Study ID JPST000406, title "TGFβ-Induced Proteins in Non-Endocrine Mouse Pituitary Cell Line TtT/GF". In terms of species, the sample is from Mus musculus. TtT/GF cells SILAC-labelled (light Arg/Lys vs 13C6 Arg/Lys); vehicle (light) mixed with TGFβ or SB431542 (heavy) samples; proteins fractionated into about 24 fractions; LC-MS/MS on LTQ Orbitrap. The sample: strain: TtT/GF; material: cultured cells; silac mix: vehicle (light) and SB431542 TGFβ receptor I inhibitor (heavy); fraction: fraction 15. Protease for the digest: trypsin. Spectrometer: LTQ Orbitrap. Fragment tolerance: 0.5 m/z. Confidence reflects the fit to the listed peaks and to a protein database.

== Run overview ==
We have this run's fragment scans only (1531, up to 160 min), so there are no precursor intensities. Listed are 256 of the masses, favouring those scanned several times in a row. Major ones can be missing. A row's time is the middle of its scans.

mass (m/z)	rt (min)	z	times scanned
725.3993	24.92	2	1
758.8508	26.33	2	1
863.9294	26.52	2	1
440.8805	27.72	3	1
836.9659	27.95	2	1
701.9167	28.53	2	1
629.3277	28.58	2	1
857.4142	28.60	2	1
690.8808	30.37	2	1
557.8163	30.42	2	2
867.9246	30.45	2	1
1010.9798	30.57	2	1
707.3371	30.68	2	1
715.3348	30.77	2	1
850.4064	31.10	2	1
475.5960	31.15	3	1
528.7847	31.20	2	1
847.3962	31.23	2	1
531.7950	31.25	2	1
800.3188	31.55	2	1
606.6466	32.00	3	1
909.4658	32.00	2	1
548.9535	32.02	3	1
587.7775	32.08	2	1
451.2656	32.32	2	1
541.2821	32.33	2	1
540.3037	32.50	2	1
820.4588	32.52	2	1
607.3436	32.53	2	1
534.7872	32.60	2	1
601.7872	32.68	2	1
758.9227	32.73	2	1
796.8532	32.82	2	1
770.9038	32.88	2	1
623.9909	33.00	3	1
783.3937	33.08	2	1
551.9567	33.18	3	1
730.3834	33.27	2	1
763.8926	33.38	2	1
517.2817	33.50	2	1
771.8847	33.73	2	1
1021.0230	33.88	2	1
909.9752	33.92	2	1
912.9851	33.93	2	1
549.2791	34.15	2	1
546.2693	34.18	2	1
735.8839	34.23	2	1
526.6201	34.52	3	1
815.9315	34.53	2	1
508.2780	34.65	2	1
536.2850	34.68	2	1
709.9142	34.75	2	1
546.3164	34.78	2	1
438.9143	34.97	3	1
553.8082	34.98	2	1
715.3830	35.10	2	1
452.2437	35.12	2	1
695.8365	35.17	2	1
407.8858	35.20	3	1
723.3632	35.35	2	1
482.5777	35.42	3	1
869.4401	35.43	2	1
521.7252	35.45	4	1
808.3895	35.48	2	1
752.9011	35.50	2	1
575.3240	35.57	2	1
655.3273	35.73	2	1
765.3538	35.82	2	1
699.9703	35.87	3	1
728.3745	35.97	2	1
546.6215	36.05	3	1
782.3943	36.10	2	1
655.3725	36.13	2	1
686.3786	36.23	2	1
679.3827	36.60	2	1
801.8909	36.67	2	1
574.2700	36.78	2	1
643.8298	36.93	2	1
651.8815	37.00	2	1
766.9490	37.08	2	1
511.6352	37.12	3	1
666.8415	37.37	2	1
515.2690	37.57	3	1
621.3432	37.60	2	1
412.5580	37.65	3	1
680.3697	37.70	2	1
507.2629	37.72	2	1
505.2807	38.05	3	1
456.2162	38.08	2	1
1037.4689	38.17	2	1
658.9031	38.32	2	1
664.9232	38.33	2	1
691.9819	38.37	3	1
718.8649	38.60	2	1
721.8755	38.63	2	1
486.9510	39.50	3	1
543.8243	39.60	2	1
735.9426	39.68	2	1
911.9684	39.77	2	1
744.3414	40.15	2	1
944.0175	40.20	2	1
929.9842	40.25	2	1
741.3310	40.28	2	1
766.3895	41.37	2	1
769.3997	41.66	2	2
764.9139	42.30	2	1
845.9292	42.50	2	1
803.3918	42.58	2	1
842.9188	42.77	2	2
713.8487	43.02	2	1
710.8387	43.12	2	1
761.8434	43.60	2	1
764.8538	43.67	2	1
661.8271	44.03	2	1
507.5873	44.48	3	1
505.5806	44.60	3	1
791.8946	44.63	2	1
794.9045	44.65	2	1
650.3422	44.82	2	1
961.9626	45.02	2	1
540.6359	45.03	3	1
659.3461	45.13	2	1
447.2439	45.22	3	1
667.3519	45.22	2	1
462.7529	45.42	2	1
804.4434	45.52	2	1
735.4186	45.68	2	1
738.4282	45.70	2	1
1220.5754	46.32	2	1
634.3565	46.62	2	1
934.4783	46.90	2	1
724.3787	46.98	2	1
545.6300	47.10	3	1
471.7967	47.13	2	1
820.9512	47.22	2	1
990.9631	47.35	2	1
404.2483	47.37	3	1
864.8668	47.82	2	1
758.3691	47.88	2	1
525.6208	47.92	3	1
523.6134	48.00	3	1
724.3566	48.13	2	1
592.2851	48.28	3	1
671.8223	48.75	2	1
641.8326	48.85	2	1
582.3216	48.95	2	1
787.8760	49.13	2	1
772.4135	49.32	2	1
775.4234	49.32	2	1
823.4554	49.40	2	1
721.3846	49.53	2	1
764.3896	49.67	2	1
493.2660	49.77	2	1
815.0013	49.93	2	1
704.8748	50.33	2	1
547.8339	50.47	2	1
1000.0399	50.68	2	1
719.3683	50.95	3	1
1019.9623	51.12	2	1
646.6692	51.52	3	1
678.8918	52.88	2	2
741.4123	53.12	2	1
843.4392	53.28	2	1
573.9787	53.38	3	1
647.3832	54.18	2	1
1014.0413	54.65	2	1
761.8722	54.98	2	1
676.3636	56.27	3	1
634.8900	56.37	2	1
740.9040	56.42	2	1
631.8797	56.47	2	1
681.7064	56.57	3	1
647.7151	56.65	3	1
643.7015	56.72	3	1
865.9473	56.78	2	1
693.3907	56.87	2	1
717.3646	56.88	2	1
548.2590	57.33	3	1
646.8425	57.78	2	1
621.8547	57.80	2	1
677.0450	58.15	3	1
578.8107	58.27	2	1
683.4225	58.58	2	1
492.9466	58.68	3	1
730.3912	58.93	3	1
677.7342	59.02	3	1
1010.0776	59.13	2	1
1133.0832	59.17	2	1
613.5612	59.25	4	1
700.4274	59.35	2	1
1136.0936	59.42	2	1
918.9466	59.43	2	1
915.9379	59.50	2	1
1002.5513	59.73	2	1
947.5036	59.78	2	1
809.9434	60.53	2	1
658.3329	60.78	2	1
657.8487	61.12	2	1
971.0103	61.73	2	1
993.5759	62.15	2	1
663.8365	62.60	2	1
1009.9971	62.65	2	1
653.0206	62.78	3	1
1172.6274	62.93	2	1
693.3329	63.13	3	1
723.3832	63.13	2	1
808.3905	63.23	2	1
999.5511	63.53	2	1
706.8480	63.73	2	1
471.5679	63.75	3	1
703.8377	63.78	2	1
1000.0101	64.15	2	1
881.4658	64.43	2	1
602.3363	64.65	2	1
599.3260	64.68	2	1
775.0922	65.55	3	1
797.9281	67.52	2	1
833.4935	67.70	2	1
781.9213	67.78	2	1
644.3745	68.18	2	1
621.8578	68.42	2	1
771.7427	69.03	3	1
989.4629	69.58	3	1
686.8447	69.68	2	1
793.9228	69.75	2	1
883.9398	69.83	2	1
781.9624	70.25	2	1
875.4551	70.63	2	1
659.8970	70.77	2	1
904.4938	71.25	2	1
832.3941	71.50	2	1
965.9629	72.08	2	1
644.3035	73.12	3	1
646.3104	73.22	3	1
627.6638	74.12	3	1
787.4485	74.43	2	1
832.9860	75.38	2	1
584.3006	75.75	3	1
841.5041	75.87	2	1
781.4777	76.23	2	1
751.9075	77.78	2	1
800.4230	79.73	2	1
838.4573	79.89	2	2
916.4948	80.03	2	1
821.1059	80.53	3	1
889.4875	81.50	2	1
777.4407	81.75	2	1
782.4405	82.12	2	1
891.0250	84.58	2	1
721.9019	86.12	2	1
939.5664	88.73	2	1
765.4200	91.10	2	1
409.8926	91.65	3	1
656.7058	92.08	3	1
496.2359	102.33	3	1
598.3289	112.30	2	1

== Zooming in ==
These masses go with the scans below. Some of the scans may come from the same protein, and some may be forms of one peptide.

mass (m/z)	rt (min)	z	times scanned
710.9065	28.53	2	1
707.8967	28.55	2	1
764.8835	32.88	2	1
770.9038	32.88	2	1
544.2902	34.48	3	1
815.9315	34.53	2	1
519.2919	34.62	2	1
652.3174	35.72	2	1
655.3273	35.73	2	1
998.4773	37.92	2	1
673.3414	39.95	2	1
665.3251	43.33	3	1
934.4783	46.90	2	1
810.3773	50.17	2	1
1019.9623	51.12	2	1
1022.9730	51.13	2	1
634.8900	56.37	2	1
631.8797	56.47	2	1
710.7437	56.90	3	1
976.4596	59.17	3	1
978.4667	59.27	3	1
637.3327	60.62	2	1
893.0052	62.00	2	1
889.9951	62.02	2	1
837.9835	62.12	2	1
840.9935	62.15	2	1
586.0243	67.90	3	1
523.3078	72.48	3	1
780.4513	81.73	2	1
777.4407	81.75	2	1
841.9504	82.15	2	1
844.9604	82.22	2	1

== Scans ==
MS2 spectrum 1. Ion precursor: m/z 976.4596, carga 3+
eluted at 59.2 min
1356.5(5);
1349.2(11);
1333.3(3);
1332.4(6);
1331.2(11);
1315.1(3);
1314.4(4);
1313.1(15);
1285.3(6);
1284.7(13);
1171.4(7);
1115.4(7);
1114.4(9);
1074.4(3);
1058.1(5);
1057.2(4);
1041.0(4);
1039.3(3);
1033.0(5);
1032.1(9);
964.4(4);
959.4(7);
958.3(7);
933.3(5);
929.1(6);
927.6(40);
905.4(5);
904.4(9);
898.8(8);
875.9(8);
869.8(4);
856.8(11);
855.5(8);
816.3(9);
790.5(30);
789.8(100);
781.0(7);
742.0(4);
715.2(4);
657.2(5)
Top hit: SGASGPENFQVGSMPPAQQQITSGQMHR [0.99]
Marked peaks:
- 657.2: y_11++
- 789.8: y_14++
- 816.3: y_7
- 856.8: y_23+++
- 898.8: y_16++
- 904.4: y_25+++
- 927.6: y_17++
- 929.1: y_8
- 1032.1: y_19-H2O++ or y_19-NH3++
- 1114.4: y_20++
- 1171.4: y_21++
- 1284.7: y_23++
- 1331.2: b_14-H2O
- 1349.2: b_14
- 1356.5: y_25++

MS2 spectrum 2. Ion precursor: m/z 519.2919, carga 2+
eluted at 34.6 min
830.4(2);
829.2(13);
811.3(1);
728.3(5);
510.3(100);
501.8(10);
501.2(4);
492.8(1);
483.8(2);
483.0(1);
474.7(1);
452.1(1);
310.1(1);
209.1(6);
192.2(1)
Top hit: AHTYLGIEK[+6.0201] [0.99]
Marked peaks:
- 209.1: b_2
- 310.1: b_3
- 483.8: y_8++
- 510.3: prec-H2O++
- 811.3: y_7-H2O
- 829.2: y_7

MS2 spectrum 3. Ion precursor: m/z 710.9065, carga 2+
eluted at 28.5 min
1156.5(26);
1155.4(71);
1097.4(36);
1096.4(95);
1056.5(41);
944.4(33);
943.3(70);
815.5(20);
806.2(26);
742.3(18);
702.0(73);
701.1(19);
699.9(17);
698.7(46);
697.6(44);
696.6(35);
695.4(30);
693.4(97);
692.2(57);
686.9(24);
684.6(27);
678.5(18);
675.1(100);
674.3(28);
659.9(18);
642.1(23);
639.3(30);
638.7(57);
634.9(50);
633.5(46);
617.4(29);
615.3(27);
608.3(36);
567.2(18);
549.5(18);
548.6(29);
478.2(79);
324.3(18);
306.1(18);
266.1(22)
Top hit: HQVIQTVHPVEK[+6.0201] [0.99]
Marked peaks:
- 266.1: b_2
- 478.2: y_4 or b_4
- 615.3: y_5
- 634.9: b_11++
- 702.0: prec-H2O++
- 806.2: b_7
- 815.5: y_7
- 943.3: y_8 or b_8
- 1056.5: y_9
- 1155.4: y_10
- 1156.5: y_10 iso1

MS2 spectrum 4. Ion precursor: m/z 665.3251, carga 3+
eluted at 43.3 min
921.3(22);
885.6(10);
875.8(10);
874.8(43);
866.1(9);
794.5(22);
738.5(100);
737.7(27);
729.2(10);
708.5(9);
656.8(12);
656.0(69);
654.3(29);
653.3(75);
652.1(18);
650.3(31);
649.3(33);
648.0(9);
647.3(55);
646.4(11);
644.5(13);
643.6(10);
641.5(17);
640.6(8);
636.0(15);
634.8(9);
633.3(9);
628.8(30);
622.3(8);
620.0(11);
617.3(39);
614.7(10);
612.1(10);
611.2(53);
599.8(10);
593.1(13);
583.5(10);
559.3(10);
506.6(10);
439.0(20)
Top hit: SGTC[+57.0215]IPLHDHPGMHGMLK[+6.0201] [0.70]; alternatively other [0.30]
Marked peaks:
- 439.0: y_8++
- 633.3: y_11++
- 729.2: b_7
- 738.5: y_13++
- 874.8: y_15++
- 921.3: b_17++

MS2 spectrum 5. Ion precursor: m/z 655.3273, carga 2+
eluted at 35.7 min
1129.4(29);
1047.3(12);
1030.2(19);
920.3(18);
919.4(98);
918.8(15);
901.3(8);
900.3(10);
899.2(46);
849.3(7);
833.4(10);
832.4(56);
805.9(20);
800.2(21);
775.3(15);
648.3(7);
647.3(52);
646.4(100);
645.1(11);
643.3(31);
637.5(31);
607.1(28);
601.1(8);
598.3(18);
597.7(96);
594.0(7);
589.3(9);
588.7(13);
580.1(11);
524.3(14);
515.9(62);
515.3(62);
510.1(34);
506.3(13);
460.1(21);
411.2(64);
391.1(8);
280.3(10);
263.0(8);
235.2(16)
Top hit: DFQSGQHVMVR[+6.0201] [0.99]
Marked peaks:
- 235.2: a_2
- 263.0: b_2
- 280.3: y_2
- 391.1: b_3
- 411.2: y_3
- 460.1: b_4-H2O or y_8++
- 510.1: y_4
- 515.9: b_9++
- 524.3: y_9++
- 597.7: y_10++
- 645.1: b_6-H2O
- 646.4: prec-H2O++
- 775.3: y_6
- 800.2: b_7
- 832.4: y_7
- 833.4: y_7 iso1
- 899.2: b_8
- 900.3: b_8 iso1
- 919.4: y_8
- 920.3: y_8 iso1
- 1030.2: b_9
- 1047.3: y_9
- 1129.4: b_10

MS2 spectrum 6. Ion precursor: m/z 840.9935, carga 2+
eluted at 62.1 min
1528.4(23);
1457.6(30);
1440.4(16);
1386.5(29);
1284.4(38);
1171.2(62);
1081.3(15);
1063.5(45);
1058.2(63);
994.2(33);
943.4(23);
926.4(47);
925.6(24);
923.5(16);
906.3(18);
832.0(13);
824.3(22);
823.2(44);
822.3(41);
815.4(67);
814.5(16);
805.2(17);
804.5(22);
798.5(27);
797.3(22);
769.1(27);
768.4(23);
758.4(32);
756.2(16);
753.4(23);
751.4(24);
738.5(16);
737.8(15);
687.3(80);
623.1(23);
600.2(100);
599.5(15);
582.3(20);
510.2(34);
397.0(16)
Top hit: VALLLLDQGASPHAAAK[+6.0201] [0.99]
Marked peaks:
- 397.0: b_4
- 510.2: b_5
- 600.2: y_6
- 623.1: b_6
- 687.3: y_7
- 758.4: y_8
- 797.3: y_9-H2O
- 815.4: y_9
- 832.0: prec-H2O++
- 906.3: b_9-NH3
- 923.5: b_9
- 943.4: y_10
- 994.2: b_10
- 1058.2: y_11
- 1063.5: b_11-H2O
- 1081.3: b_11
- 1171.2: y_12
- 1284.4: y_13
- 1386.5: b_14
- 1440.4: b_15-NH3
- 1457.6: b_15
- 1528.4: b_16

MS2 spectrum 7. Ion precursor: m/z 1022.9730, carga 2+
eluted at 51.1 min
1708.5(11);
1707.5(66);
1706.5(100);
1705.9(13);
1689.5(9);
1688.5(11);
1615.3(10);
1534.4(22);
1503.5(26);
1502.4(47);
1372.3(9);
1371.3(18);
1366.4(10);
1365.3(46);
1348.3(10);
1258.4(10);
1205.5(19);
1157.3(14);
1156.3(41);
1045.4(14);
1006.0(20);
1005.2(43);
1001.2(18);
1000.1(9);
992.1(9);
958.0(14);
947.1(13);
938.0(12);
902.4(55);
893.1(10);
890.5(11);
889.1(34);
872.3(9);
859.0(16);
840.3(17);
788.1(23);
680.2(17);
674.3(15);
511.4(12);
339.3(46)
Top hit: IQSTLHC[+57.0215]C[+57.0215]GVTNYGDWK[+6.0201] [0.99]
Marked peaks:
- 339.3: y_2
- 674.3: y_5 or y_11-H2O++
- 680.2: b_6
- 788.1: y_6
- 840.3: b_7
- 859.0: y_14++
- 872.3: y_7-NH3
- 889.1: y_7
- 902.4: y_15++
- 1000.1: b_8
- 1045.4: y_9
- 1156.3: b_10
- 1157.3: b_10 iso1
- 1205.5: y_10
- 1348.3: y_11-NH3
- 1365.3: y_11
- 1366.4: y_11 iso1
- 1371.3: b_12
- 1372.3: b_12 iso1
- 1502.4: y_12
- 1503.5: y_12 iso1
- 1534.4: b_13
- 1615.3: y_13
- 1688.5: b_15-H2O
- 1706.5: b_15
- 1707.5: b_15 iso1

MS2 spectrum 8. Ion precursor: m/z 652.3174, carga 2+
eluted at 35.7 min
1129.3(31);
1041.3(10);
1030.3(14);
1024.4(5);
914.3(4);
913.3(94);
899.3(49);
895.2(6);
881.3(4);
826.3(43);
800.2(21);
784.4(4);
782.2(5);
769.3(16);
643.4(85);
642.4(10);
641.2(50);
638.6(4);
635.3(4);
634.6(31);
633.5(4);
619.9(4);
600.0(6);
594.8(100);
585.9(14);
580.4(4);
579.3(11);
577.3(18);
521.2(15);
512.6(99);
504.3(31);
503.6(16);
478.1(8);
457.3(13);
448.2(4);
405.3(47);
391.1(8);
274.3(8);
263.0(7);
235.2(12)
Compared with scan 5, the neutral mass is about 6.02 Da lighter. The peaks in common include that scan's b_2, b_3, b_7, b_8, b_9 and b_10. Moved by the same mass: that scan's y_3 to 405.3, y_4 to 504.3, y_6 to 769.3, y_7 to 826.3, y_8 to 913.3.
Top hit: DFQSGQHVMVR [0.99]
Marked peaks:
- 263.0: b_2
- 391.1: b_3
- 405.3: y_3
- 448.2: y_8-H2O++
- 457.3: y_8++
- 478.1: b_4
- 504.3: y_4
- 521.2: y_9++
- 585.9: y_10-H2O++
- 594.8: y_10++
- 641.2: y_5
- 642.4: y_5 iso1
- 643.4: prec-H2O++
- 769.3: y_6
- 782.2: b_7-H2O
- 800.2: b_7
- 826.3: y_7
- 881.3: b_8-H2O
- 895.2: y_8-H2O
- 899.3: b_8
- 913.3: y_8
- 914.3: y_8 iso1
- 1024.4: y_9-NH3
- 1030.3: b_9
- 1041.3: y_9
- 1129.3: b_10

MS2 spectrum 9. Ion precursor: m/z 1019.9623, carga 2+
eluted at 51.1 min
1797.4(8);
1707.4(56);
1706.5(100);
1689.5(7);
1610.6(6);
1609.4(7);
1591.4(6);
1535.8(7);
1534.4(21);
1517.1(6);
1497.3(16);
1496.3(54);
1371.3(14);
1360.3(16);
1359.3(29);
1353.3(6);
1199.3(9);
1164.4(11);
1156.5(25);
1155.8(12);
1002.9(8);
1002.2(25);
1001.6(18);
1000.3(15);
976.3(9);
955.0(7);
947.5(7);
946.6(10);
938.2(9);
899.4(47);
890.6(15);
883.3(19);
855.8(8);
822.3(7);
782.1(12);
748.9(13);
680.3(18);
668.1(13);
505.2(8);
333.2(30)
Against scan 7, this peptide measures about 6.02 Da lighter. Shared peaks include scan 7's b_6, b_8, b_10, b_12, b_13 and b_15. Moved by the same mass: scan 7's y_2 to 333.2, y_6 to 782.1, y_7 to 883.3, y_10 to 1199.3, y_11 to 1359.3.
Top hit: IQSTLHC[+57.0215]C[+57.0215]GVTNYGDWK [0.99]
Marked peaks:
- 333.2: y_2
- 505.2: y_4
- 668.1: y_5
- 680.3: b_6
- 748.9: y_12++
- 782.1: y_6
- 822.3: b_7-H2O
- 855.8: y_14++
- 883.3: y_7
- 899.4: y_15++
- 1000.3: b_8
- 1156.5: b_10
- 1199.3: y_10
- 1353.3: b_12-H2O
- 1359.3: y_11
- 1360.3: y_11 iso1
- 1371.3: b_12
- 1496.3: y_12
- 1497.3: y_12 iso1
- 1534.4: b_13
- 1609.4: y_13
- 1610.6: y_13 iso1
- 1689.5: b_15-NH3
- 1706.5: b_15
- 1707.4: b_15 iso1
- 1797.4: y_15

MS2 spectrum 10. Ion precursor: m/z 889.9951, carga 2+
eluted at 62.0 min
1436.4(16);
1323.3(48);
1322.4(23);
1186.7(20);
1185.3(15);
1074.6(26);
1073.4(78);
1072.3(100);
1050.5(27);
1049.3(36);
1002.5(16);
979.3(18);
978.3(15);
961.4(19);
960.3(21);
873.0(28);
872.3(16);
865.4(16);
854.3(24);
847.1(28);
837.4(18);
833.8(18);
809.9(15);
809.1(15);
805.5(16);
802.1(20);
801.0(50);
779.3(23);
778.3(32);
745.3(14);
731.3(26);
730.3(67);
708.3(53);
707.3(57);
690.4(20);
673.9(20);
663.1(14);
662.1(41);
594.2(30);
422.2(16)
Top hit: GNTALHIASLAGQAEVVK [0.90]
Marked peaks:
- 594.2: b_6
- 662.1: y_13++
- 707.3: b_7
- 730.3: y_7
- 731.3: y_7 iso1
- 778.3: b_8
- 801.0: y_8
- 802.1: y_8 iso1
- 847.1: b_9-H2O
- 865.4: b_9
- 960.3: b_10-H2O
- 978.3: b_10
- 1049.3: b_11
- 1050.5: b_11 iso1
- 1072.3: y_11
- 1073.4: y_11 iso1
- 1185.3: y_12
- 1322.4: y_13

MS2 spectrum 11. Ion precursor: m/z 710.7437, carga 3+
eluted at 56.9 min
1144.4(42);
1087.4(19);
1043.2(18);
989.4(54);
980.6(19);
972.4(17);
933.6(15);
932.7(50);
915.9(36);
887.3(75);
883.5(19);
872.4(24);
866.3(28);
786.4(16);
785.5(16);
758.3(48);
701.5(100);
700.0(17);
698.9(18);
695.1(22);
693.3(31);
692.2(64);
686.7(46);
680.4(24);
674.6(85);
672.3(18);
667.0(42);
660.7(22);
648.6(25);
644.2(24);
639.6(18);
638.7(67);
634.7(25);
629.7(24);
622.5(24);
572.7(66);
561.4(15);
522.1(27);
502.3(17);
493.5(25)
Top hit: DALVR[+6.0201]PLTSQGVEGAQHVIK[+6.0201] [0.99]
Marked peaks:
- 502.3: y_4
- 522.1: y_10++
- 572.7: b_11++
- 622.5: b_12++ or b_18+++
- 629.7: y_12++
- 680.4: y_13++
- 686.7: b_13++
- 701.5: y_6
- 758.3: y_7
- 785.5: y_15++
- 866.3: y_16++
- 872.4: b_8
- 883.5: b_17++
- 887.3: y_8
- 915.9: y_17++
- 932.7: b_18++
- 972.4: y_18++
- 980.6: b_19-H2O++
- 989.4: b_19++
- 1087.4: b_10
- 1144.4: b_11

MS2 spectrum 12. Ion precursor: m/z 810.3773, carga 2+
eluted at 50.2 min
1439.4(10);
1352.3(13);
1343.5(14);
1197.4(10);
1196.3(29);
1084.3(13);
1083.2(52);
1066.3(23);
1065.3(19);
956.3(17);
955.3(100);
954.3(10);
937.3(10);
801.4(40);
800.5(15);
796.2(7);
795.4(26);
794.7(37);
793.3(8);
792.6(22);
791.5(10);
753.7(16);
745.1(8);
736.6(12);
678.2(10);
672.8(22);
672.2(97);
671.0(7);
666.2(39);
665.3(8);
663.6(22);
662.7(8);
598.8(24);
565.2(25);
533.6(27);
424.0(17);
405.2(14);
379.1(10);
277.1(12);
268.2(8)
Top hit: LYFLQC[+57.0215]ETC[+57.0215]HSR[+6.0201] [0.99]
Marked peaks:
- 268.2: y_2
- 277.1: b_2
- 405.2: y_3
- 424.0: b_3
- 565.2: y_4
- 598.8: y_9++
- 665.3: b_5
- 666.2: y_5
- 672.2: y_10++
- 753.7: y_11++
- 795.4: y_6
- 796.2: y_6 iso1
- 801.4: prec-H2O++
- 937.3: b_7-NH3 or y_7-H2O
- 954.3: b_7
- 955.3: y_7
- 956.3: y_7 iso1
- 1065.3: y_8-H2O
- 1066.3: y_8-NH3
- 1083.2: y_8
- 1084.3: y_8 iso1
- 1196.3: y_9
- 1343.5: y_10
- 1352.3: b_10
- 1439.4: b_11

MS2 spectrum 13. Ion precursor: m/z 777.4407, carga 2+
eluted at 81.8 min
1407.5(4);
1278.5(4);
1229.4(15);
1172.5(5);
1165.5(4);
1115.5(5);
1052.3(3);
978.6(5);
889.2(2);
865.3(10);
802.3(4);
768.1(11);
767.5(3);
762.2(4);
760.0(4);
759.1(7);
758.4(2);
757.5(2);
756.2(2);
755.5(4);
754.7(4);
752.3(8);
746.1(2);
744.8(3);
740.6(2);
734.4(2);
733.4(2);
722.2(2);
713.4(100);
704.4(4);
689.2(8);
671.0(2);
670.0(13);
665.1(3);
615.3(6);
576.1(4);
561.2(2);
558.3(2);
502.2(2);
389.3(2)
Top hit: GAPVGGHILSYLLEK [0.99]
Marked peaks:
- 389.3: y_3
- 502.2: y_4
- 576.1: b_7
- 615.3: y_11++
- 689.2: b_8
- 713.4: y_13++
- 752.3: y_6
- 768.1: prec-H2O++
- 802.3: b_9
- 865.3: y_7
- 978.6: y_8
- 1052.3: b_11
- 1115.5: y_9
- 1165.5: b_12
- 1172.5: y_10
- 1229.4: y_11
- 1278.5: b_13

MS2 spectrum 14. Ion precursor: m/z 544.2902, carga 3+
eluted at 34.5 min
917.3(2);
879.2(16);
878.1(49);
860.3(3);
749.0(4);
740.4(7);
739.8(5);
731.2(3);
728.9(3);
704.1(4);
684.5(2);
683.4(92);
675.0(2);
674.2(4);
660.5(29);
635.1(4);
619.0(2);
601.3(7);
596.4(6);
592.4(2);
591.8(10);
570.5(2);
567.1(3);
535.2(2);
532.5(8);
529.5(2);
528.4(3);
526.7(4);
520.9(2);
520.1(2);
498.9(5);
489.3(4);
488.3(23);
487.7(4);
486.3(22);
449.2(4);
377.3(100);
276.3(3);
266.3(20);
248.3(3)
Top hit: SSHHWGADVR[+6.0201]PELK[+6.0201] [0.99]
Marked peaks:
- 266.3: y_2
- 377.3: y_6++
- 449.2: b_4
- 486.3: y_12+++
- 498.9: y_9++
- 570.5: b_10++
- 591.8: y_10++
- 619.0: b_11++
- 635.1: b_5
- 660.5: y_11++
- 683.4: b_12++
- 728.9: y_12++
- 739.8: b_13++
- 860.3: b_8-H2O
- 878.1: b_8
- 879.2: b_8 iso1

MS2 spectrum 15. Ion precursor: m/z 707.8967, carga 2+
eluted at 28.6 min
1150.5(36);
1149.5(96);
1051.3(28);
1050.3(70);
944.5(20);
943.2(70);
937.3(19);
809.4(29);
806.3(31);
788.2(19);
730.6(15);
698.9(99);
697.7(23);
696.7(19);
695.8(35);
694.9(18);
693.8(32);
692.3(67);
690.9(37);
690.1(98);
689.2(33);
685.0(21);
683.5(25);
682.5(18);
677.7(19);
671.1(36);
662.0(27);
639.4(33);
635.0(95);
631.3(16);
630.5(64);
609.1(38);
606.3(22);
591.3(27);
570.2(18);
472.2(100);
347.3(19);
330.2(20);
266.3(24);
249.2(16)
Compared with scan 3, the neutral mass is about 6.02 Da lighter. Shared peaks include that scan's b_7 and b_11++. Moved by the same mass: that scan's y_5 to 609.1, y_7 to 809.4, y_9 to 1050.3, y_10 to 1149.5.
Top hit: HQVIQTVHPVEK [0.99]
Marked peaks:
- 472.2: y_4
- 570.2: b_10++
- 591.3: y_5-H2O
- 606.3: b_5
- 609.1: y_5
- 635.0: b_11++
- 639.4: y_11++
- 689.2: b_6-H2O
- 698.9: prec-H2O++
- 788.2: b_7-H2O
- 806.3: b_7
- 809.4: y_7
- 937.3: y_8
- 943.2: b_8
- 1050.3: y_9
- 1051.3: y_9 iso1
- 1149.5: y_10
- 1150.5: y_10 iso1

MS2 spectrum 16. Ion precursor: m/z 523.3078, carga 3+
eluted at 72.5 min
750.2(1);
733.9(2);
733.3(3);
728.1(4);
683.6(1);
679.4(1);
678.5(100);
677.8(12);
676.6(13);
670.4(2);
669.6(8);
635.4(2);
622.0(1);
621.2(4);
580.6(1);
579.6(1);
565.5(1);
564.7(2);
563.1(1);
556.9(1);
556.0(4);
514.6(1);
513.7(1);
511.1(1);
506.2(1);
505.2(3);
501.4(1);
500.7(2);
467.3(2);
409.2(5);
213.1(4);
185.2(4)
Top hit: LVNLQHLDLLNNR[+6.0201] [0.99]
Marked peaks:
- 185.2: a_2
- 213.1: b_2
- 409.2: y_3
- 467.3: b_8++
- 505.2: y_4-NH3
- 506.2: y_4-NH3 iso1
- 556.0: y_9-H2O++
- 621.2: y_10++
- 635.4: y_5
- 669.6: y_11-H2O++
- 678.5: y_11++
- 728.1: y_12++

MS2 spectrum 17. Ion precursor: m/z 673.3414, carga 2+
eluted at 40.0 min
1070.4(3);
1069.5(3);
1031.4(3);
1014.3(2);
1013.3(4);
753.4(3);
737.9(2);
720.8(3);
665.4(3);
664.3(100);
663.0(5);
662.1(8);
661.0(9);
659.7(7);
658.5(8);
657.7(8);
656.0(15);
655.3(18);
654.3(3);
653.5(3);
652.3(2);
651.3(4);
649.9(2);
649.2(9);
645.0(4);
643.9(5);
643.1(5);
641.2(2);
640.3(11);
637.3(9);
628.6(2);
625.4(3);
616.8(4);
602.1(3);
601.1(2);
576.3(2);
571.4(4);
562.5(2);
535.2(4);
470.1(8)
Top hit: unassigned

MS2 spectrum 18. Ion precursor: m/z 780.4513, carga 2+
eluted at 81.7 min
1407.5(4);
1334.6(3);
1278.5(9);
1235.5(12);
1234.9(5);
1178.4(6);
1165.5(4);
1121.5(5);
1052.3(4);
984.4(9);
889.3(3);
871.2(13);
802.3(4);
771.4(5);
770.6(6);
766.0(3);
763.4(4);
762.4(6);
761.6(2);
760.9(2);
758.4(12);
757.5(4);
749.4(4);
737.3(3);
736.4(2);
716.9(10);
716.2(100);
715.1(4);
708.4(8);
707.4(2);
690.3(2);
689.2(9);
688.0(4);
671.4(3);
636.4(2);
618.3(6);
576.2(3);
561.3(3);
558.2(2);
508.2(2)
Against scan 13, the neutral mass is about 6.02 Da heavier. Recurring here: that scan's b_7, b_8, b_9, b_11, b_12 and b_13. Shifted by that mass: that scan's y_4 to 508.2, y_6 to 758.4, y_8 to 984.4, y_9 to 1121.5, y_10 to 1178.4.
Top hit: GAPVGGHILSYLLEK[+6.0201] [0.99]
Marked peaks:
- 508.2: y_4
- 561.3: y_9++
- 576.2: b_7
- 618.3: y_11++
- 671.4: y_5
- 689.2: b_8
- 690.3: b_8 iso1
- 716.2: y_13++
- 758.4: y_6
- 802.3: b_9
- 871.2: y_7 or b_10-H2O
- 889.3: b_10
- 984.4: y_8
- 1052.3: b_11
- 1121.5: y_9
- 1165.5: b_12
- 1178.4: y_10
- 1235.5: y_11
- 1278.5: b_13
- 1334.6: y_12
- 1407.5: b_14

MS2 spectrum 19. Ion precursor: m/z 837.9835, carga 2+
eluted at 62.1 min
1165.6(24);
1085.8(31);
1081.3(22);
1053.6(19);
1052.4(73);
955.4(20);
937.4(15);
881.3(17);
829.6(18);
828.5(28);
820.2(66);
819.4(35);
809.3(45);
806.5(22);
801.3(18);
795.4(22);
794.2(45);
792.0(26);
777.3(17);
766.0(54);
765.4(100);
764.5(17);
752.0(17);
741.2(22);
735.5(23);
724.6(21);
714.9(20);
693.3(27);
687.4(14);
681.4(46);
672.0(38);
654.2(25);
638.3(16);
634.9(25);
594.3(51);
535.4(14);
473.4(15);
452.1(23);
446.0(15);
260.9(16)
Compared with scan 6, the neutral mass is about 6.02 Da lighter. Recurring here: that scan's b_11. Moved by the same mass: that scan's y_6 to 594.3, y_7 to 681.4, y_9 to 809.3, y_10 to 937.4, y_11 to 1052.4.
Top hit: VALLLLDQGASPHAAAK [0.99]
Marked peaks:
- 594.3: y_6
- 681.4: y_7
- 687.4: y_14-H2O++
- 809.3: y_9
- 937.4: y_10
- 1052.4: y_11
- 1081.3: b_11
- 1165.6: y_12

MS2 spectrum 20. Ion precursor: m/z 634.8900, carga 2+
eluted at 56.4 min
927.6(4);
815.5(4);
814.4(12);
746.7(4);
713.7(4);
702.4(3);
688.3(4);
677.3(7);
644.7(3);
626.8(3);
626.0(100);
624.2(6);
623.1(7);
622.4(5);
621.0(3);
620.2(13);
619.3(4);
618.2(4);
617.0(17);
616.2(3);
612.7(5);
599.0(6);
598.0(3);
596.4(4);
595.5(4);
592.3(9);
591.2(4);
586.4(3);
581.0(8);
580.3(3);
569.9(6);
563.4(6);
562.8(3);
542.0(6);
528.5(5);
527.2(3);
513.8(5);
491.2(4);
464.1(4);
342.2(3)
Top hit: ELVLHNPVTLK[+6.0201] [0.99]
Marked peaks:
- 342.2: b_3
- 592.3: b_5
- 626.0: prec-H2O++
- 677.3: y_6
- 688.3: b_6-H2O
- 814.4: y_7
- 815.5: y_7 iso1

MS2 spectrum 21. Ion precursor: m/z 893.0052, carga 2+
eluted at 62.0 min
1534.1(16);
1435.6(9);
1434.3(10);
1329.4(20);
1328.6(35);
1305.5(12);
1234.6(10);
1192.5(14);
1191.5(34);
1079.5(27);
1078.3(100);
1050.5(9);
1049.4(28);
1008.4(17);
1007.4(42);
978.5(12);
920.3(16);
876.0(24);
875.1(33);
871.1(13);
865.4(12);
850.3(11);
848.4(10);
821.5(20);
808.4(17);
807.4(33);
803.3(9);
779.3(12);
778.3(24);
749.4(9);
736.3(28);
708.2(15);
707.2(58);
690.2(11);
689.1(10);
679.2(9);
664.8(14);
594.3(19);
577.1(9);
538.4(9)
Compared with scan 10, this peptide measures about 6.02 Da heavier. The peaks in common include scan 10's b_6, b_7, b_8, b_9, b_10 and b_11. Moved by the same mass: scan 10's y_7 to 736.3, y_8 to 807.4, y_11 to 1078.3, y_12 to 1191.5, y_13 to 1328.6.
Top hit: GNTALHIASLAGQAEVVK[+6.0201] [0.99]
Marked peaks:
- 577.1: b_6-NH3
- 594.3: b_6
- 664.8: y_13++
- 679.2: y_6
- 690.2: b_7-NH3
- 707.2: b_7
- 708.2: b_7 iso1
- 736.3: y_7
- 778.3: b_8
- 779.3: b_8 iso1
- 807.4: y_8
- 808.4: y_8 iso1
- 848.4: b_9-NH3
- 865.4: b_9
- 920.3: y_9
- 978.5: b_10
- 1007.4: y_10
- 1008.4: y_10 iso1
- 1049.4: b_11
- 1050.5: b_11 iso1
- 1078.3: y_11
- 1079.5: y_11 iso1
- 1191.5: y_12
- 1192.5: y_12 iso1
- 1234.6: b_13
- 1305.5: b_14
- 1328.6: y_13

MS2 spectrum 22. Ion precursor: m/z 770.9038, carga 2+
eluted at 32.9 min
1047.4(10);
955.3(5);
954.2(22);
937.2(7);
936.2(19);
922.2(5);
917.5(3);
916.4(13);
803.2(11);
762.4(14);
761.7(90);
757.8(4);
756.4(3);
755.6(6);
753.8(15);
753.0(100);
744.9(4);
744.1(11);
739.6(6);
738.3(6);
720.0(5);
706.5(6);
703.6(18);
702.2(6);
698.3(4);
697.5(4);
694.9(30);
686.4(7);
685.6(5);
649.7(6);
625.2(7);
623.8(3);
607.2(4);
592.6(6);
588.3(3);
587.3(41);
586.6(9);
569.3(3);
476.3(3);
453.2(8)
Top hit: ELNHMLTDTGNR[+6.0201]K[+6.0201] [0.99]
Marked peaks:
- 569.3: y_5-H2O
- 587.3: y_5
- 588.3: y_5 iso1
- 592.6: y_10++
- 607.2: b_5-H2O
- 625.2: b_5
- 649.7: y_11++
- 694.9: b_12++
- 702.2: y_6
- 738.3: b_6
- 761.7: prec-H2O++
- 803.2: y_7
- 916.4: y_8
- 917.5: y_8 iso1
- 936.2: b_8-H2O
- 954.2: b_8
- 955.3: b_8 iso1
- 1047.4: y_9

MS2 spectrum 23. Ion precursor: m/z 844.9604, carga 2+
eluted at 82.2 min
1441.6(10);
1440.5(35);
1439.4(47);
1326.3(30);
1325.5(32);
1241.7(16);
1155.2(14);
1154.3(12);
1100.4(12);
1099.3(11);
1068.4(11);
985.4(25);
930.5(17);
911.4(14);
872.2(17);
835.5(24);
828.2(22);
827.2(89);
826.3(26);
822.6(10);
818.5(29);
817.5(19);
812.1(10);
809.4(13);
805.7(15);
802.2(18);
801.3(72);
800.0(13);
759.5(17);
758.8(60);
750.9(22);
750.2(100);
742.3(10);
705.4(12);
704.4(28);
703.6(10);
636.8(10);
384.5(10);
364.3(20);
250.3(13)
Top hit: GDQFSSHLINLLNPK[+6.0201] [0.99]
Marked peaks:
- 250.3: y_2
- 364.3: y_3
- 704.4: y_6
- 705.4: y_6 iso1
- 742.3: b_7-NH3
- 750.2: y_13-H2O++
- 758.8: y_13++
- 817.5: y_7
- 872.2: b_8
- 930.5: y_8
- 985.4: b_9
- 1099.3: b_10
- 1241.7: y_11
- 1325.5: b_12
- 1326.3: b_12 iso1
- 1439.4: b_13
- 1440.5: b_13 iso1

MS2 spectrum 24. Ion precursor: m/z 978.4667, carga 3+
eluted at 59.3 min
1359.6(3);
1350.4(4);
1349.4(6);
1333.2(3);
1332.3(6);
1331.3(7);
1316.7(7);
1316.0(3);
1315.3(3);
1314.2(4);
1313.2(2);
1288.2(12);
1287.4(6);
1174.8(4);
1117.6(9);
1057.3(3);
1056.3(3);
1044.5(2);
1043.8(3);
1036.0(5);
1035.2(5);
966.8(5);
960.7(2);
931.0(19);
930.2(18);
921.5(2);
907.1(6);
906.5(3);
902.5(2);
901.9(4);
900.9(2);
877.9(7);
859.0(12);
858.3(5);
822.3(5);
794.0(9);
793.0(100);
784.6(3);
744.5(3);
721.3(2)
Against scan 1, the neutral mass is about 6.02 Da heavier. Shifted by that mass, divided by the ion's charge: scan 1's y_7 to 822.3, y_14++ to 793.0, y_17++ to 930.2, y_20++ to 1117.6, y_25++ to 1359.6.
Top hit: SGASGPENFQVGSMPPAQQQITSGQMHR[+6.0201] [0.90]
Marked peaks:
- 721.3: y_6
- 793.0: y_14++
- 822.3: y_7
- 930.2: y_17++
- 1117.6: y_20++
- 1359.6: y_25++

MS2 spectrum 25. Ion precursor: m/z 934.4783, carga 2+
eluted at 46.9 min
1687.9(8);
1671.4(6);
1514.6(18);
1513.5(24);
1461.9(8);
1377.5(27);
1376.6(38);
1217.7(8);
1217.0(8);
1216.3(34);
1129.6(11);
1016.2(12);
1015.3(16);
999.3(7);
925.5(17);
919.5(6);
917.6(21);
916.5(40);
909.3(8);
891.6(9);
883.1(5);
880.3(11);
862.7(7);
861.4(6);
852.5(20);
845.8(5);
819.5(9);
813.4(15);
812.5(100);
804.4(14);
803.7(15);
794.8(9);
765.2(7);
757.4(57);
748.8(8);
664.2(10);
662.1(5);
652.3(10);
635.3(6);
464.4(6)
Top hit: IIQHC[+57.0215]SNYSTQELLR[+6.0201] [0.99]
Marked peaks:
- 635.3: b_5-NH3
- 652.3: b_5
- 664.2: y_5
- 757.4: y_12++
- 765.2: y_6
- 812.5: y_13-H2O++
- 852.5: y_7
- 925.5: prec-H2O++
- 999.3: b_8-NH3
- 1015.3: y_8
- 1129.6: y_9
- 1216.3: y_10
- 1376.6: y_11
- 1377.5: y_11 iso1
- 1513.5: y_12
- 1514.6: y_12 iso1
- 1687.9: b_14

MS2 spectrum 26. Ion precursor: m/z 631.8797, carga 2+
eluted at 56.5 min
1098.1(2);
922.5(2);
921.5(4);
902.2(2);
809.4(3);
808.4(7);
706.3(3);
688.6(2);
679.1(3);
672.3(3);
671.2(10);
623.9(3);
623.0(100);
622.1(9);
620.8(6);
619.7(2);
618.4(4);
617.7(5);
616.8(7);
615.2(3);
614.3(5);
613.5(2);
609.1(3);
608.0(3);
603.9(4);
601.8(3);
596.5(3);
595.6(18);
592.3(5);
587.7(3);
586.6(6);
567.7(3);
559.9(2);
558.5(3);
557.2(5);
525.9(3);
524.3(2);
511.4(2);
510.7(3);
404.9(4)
Against scan 20, this peptide measures about 6.02 Da lighter. Recurring here: that scan's b_5. Moved by the same mass: scan 20's y_6 to 671.2, y_7 to 808.4.
Top hit: ELVLHNPVTLK [0.99]
Marked peaks:
- 510.7: y_9++
- 557.2: y_5
- 592.3: b_5
- 623.0: prec-H2O++
- 671.2: y_6
- 672.3: y_6 iso1
- 706.3: b_6
- 808.4: y_7
- 809.4: y_7 iso1
- 921.5: y_8
- 922.5: y_8 iso1

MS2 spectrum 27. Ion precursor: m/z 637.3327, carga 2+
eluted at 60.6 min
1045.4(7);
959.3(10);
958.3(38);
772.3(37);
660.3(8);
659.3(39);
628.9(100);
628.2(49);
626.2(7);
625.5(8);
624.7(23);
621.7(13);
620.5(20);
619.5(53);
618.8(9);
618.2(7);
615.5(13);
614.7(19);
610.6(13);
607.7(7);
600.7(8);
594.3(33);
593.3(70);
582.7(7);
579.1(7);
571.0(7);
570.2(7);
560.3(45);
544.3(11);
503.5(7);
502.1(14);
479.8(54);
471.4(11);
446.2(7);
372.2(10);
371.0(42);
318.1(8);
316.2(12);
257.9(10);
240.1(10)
Top hit: WEWLVNQHR[+6.0201] [0.99]
Marked peaks:
- 316.2: b_2
- 318.1: y_2
- 446.2: y_3
- 479.8: y_7++
- 502.1: b_3
- 544.3: y_8++
- 560.3: y_4
- 628.2: prec-H2O++
- 659.3: y_5
- 660.3: y_5 iso1
- 772.3: y_6
- 958.3: y_7
- 959.3: y_7 iso1

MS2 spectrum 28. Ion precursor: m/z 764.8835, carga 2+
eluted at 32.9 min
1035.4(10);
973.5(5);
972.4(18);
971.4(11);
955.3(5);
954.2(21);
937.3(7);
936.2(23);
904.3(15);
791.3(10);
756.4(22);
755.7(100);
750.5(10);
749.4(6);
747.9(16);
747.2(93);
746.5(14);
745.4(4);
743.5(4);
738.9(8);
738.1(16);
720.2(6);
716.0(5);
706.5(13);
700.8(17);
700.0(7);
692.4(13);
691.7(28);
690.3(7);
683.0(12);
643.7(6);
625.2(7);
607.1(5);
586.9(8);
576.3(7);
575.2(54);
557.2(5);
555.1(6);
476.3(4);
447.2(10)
Against scan 22, this peptide measures about 12.04 Da lighter. Recurring here: scan 22's b_5, b_6 and b_8. Shifted by that mass: scan 22's y_5 to 575.2, y_6 to 690.3, y_7 to 791.3, y_8 to 904.3, y_9 to 1035.4.
Top hit: ELNHMLTDTGNRK [0.99]
Marked peaks:
- 476.3: b_4-H2O
- 557.2: y_5-H2O
- 575.2: y_5
- 576.3: y_5 iso1
- 586.9: y_10++
- 607.1: b_5-H2O
- 625.2: b_5
- 643.7: y_11++
- 690.3: y_6
- 720.2: b_6-H2O
- 738.1: b_6
- 755.7: prec-H2O++
- 791.3: y_7
- 904.3: y_8
- 936.2: b_8-H2O
- 954.2: b_8
- 955.3: b_8 iso1
- 1035.4: y_9

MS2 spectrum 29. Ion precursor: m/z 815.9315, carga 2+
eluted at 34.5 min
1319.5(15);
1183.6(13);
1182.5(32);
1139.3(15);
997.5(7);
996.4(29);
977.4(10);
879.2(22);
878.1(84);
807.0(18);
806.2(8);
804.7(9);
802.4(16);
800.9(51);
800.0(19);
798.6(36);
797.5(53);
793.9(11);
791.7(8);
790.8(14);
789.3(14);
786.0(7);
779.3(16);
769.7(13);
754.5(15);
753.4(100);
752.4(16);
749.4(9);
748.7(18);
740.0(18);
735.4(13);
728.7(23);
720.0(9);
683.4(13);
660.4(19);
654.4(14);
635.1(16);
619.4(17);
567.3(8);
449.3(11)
Same neutral mass as scan 14, at another charge and at about the same time. The peaks in common include that scan's b_4, b_5, b_8, b_12++, y_11++ and y_12++.
Top hit: SSHHWGADVR[+6.0201]PELK[+6.0201] [0.99]
Marked peaks:
- 449.3: b_4
- 635.1: b_5
- 654.4: y_5
- 660.4: y_11++
- 683.4: b_12++
- 728.7: y_12++
- 735.4: y_6-H2O
- 753.4: y_6
- 754.5: y_6 iso1
- 807.0: prec-H2O++
- 878.1: b_8
- 879.2: b_8 iso1
- 977.4: b_9
- 996.4: y_9
- 997.5: y_9 iso1
- 1139.3: b_10
- 1182.5: y_10
- 1183.6: y_10 iso1
- 1319.5: y_11

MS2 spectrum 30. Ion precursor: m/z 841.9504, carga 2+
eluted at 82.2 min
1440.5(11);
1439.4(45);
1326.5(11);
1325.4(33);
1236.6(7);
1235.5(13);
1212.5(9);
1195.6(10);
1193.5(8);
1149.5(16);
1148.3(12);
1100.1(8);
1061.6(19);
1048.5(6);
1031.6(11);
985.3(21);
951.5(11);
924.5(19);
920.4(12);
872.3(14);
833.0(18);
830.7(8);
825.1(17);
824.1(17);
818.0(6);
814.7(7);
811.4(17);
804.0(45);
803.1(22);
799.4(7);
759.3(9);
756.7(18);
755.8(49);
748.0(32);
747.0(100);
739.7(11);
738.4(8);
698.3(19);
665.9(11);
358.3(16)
Compared with scan 23, this peptide measures about 6.02 Da lighter. Recurring here: that scan's b_8, b_9, b_12 and b_13. Moved by the same mass: scan 23's y_3 to 358.3, y_6 to 698.3, y_7 to 811.4, y_8 to 924.5, y_11 to 1235.5.
Top hit: GDQFSSHLINLLNPK [0.99]
Marked peaks:
- 358.3: y_3
- 698.3: y_6
- 747.0: y_13-H2O++
- 755.8: y_13++
- 759.3: b_7
- 811.4: y_7
- 833.0: prec-H2O++
- 872.3: b_8
- 924.5: y_8
- 985.3: b_9
- 1061.6: y_9
- 1148.3: y_10
- 1195.6: b_11-NH3
- 1212.5: b_11
- 1235.5: y_11
- 1236.6: y_11 iso1
- 1325.4: b_12
- 1326.5: b_12 iso1
- 1439.4: b_13
- 1440.5: b_13 iso1

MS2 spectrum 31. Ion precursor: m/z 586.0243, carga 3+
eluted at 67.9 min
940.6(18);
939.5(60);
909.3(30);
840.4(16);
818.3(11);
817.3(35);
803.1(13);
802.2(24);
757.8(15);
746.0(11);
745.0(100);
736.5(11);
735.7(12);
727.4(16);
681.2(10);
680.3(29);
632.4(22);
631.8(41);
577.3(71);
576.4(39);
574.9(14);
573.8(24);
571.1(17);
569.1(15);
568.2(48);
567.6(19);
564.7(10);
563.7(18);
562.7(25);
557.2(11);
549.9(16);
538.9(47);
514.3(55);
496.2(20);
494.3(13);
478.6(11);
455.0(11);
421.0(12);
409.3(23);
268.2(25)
Top hit: R[+6.0201]PLILQLVHVSPEDK[+6.0201] [0.99]
Marked peaks:
- 409.3: y_7++
- 421.0: b_7++
- 494.3: y_4
- 538.9: b_9++
- 631.8: b_11++
- 680.3: y_6
- 681.2: y_6 iso1
- 727.4: b_6
- 745.0: b_13++
- 802.2: b_14++
- 817.3: y_7
- 818.3: y_7 iso1
- 840.4: b_7
- 939.5: b_8
- 940.6: b_8 iso1

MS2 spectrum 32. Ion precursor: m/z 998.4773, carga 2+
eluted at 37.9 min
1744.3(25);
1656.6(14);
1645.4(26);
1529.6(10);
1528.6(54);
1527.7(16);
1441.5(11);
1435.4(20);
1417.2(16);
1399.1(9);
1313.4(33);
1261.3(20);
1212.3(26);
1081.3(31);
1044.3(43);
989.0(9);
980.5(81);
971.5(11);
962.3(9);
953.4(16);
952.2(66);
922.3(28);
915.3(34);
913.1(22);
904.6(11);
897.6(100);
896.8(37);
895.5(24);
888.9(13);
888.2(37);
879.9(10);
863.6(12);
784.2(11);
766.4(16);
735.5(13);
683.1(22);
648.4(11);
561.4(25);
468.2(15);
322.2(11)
Top hit: AMHQSQTMEGC[+57.0215]SSPIVVK[+6.0201] [0.99]
Marked peaks:
- 561.4: y_5
- 648.4: y_6
- 683.1: b_6
- 735.5: y_7
- 784.2: b_7
- 895.5: y_8
- 897.6: y_16++
- 915.3: b_8
- 922.3: b_17++
- 952.2: y_9
- 953.4: y_9 iso1
- 1044.3: b_9
- 1081.3: y_10
- 1212.3: y_11
- 1261.3: b_11
- 1313.4: y_12
- 1417.2: b_13-H2O
- 1435.4: b_13
- 1441.5: y_13
- 1528.6: y_14
- 1529.6: y_14 iso1
- 1645.4: b_15
- 1656.6: y_15
- 1744.3: b_16

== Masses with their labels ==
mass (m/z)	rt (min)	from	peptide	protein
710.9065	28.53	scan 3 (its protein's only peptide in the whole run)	HQVIQTVHPVEK[+6.0201]	Adnp (rests on one peptide)
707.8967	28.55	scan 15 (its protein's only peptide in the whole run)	HQVIQTVHPVEK	Adnp (rests on one peptide)
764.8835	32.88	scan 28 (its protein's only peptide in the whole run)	ELNHMLTDTGNRK	S100a16 (rests on one peptide)
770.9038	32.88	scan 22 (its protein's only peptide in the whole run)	ELNHMLTDTGNR[+6.0201]K[+6.0201]	S100a16 (rests on one peptide)
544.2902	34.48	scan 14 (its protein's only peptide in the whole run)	SSHHWGADVR[+6.0201]PELK[+6.0201]	Scd2 (rests on one peptide)
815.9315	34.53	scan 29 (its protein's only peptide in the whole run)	SSHHWGADVR[+6.0201]PELK[+6.0201]	Scd2 (rests on one peptide)
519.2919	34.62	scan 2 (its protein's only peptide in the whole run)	AHTYLGIEK[+6.0201]	Utrn (rests on one peptide)
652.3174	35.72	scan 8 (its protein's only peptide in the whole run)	DFQSGQHVMVR	Nsf (rests on one peptide)
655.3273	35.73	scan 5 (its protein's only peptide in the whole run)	DFQSGQHVMVR[+6.0201]	Nsf (rests on one peptide)
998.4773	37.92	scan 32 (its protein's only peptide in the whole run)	AMHQSQTMEGC[+57.0215]SSPIVVK[+6.0201]	Celf2 (rests on one peptide)
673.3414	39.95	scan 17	unknown	-
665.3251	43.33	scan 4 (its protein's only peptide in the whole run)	SGTC[+57.0215]IPLHDHPGMHGMLK[+6.0201] (uncertain)	Ado, if the peptide is right (rests on one peptide)
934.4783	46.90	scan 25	IIQHC[+57.0215]SNYSTQELLR[+6.0201]	Dnm1l
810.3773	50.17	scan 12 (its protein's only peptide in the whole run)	LYFLQC[+57.0215]ETC[+57.0215]HSR[+6.0201]	Eif2s2 (rests on one peptide)
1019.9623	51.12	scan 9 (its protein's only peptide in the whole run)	IQSTLHC[+57.0215]C[+57.0215]GVTNYGDWK	Tspan6 (rests on one peptide)
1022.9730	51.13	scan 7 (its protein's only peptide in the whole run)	IQSTLHC[+57.0215]C[+57.0215]GVTNYGDWK[+6.0201]	Tspan6 (rests on one peptide)
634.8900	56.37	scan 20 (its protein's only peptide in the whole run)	ELVLHNPVTLK[+6.0201]	Ddx56 (rests on one peptide)
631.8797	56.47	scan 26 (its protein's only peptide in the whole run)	ELVLHNPVTLK	Ddx56 (rests on one peptide)
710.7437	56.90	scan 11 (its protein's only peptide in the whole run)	DALVR[+6.0201]PLTSQGVEGAQHVIK[+6.0201]	Rfc1 (rests on one peptide)
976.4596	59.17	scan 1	SGASGPENFQVGSMPPAQQQITSGQMHR	Tln1
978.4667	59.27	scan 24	SGASGPENFQVGSMPPAQQQITSGQMHR[+6.0201]	Tln1
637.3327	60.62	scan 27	WEWLVNQHR[+6.0201]	Sf3b5
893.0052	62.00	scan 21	GNTALHIASLAGQAEVVK[+6.0201]	Ank3 (or a close relative)
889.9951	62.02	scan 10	GNTALHIASLAGQAEVVK	Ank3 (or a close relative)
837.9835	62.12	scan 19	VALLLLDQGASPHAAAK	Ank3
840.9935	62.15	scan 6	VALLLLDQGASPHAAAK[+6.0201]	Ank3
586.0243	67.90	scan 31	R[+6.0201]PLILQLVHVSPEDK[+6.0201]	Dnm1l
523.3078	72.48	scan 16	LVNLQHLDLLNNR[+6.0201]	Lrrc59
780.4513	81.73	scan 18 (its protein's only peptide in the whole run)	GAPVGGHILSYLLEK[+6.0201]	Myo1c (rests on one peptide)
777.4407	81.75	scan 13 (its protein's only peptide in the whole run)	GAPVGGHILSYLLEK	Myo1c (rests on one peptide)
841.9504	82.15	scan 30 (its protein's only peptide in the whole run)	GDQFSSHLINLLNPK	Plaa (rests on one peptide)
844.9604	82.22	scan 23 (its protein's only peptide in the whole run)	GDQFSSHLINLLNPK[+6.0201]	Plaa (rests on one peptide)

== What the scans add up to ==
- Scans 6, 10, 19 and 21: 2 peptides of Ankyrin-3 (Ank3, G5E8K5). These scans cover residues 90-107 and 596-612 of its 1961 residues. 1 of the peptides could also come from a close relative.
- Scans 25 and 31: 2 peptides of Dynamin-1-like protein (Dnm1l, Q8K1M6). These scans cover residues 61-75 and 442-456 of its 736 residues.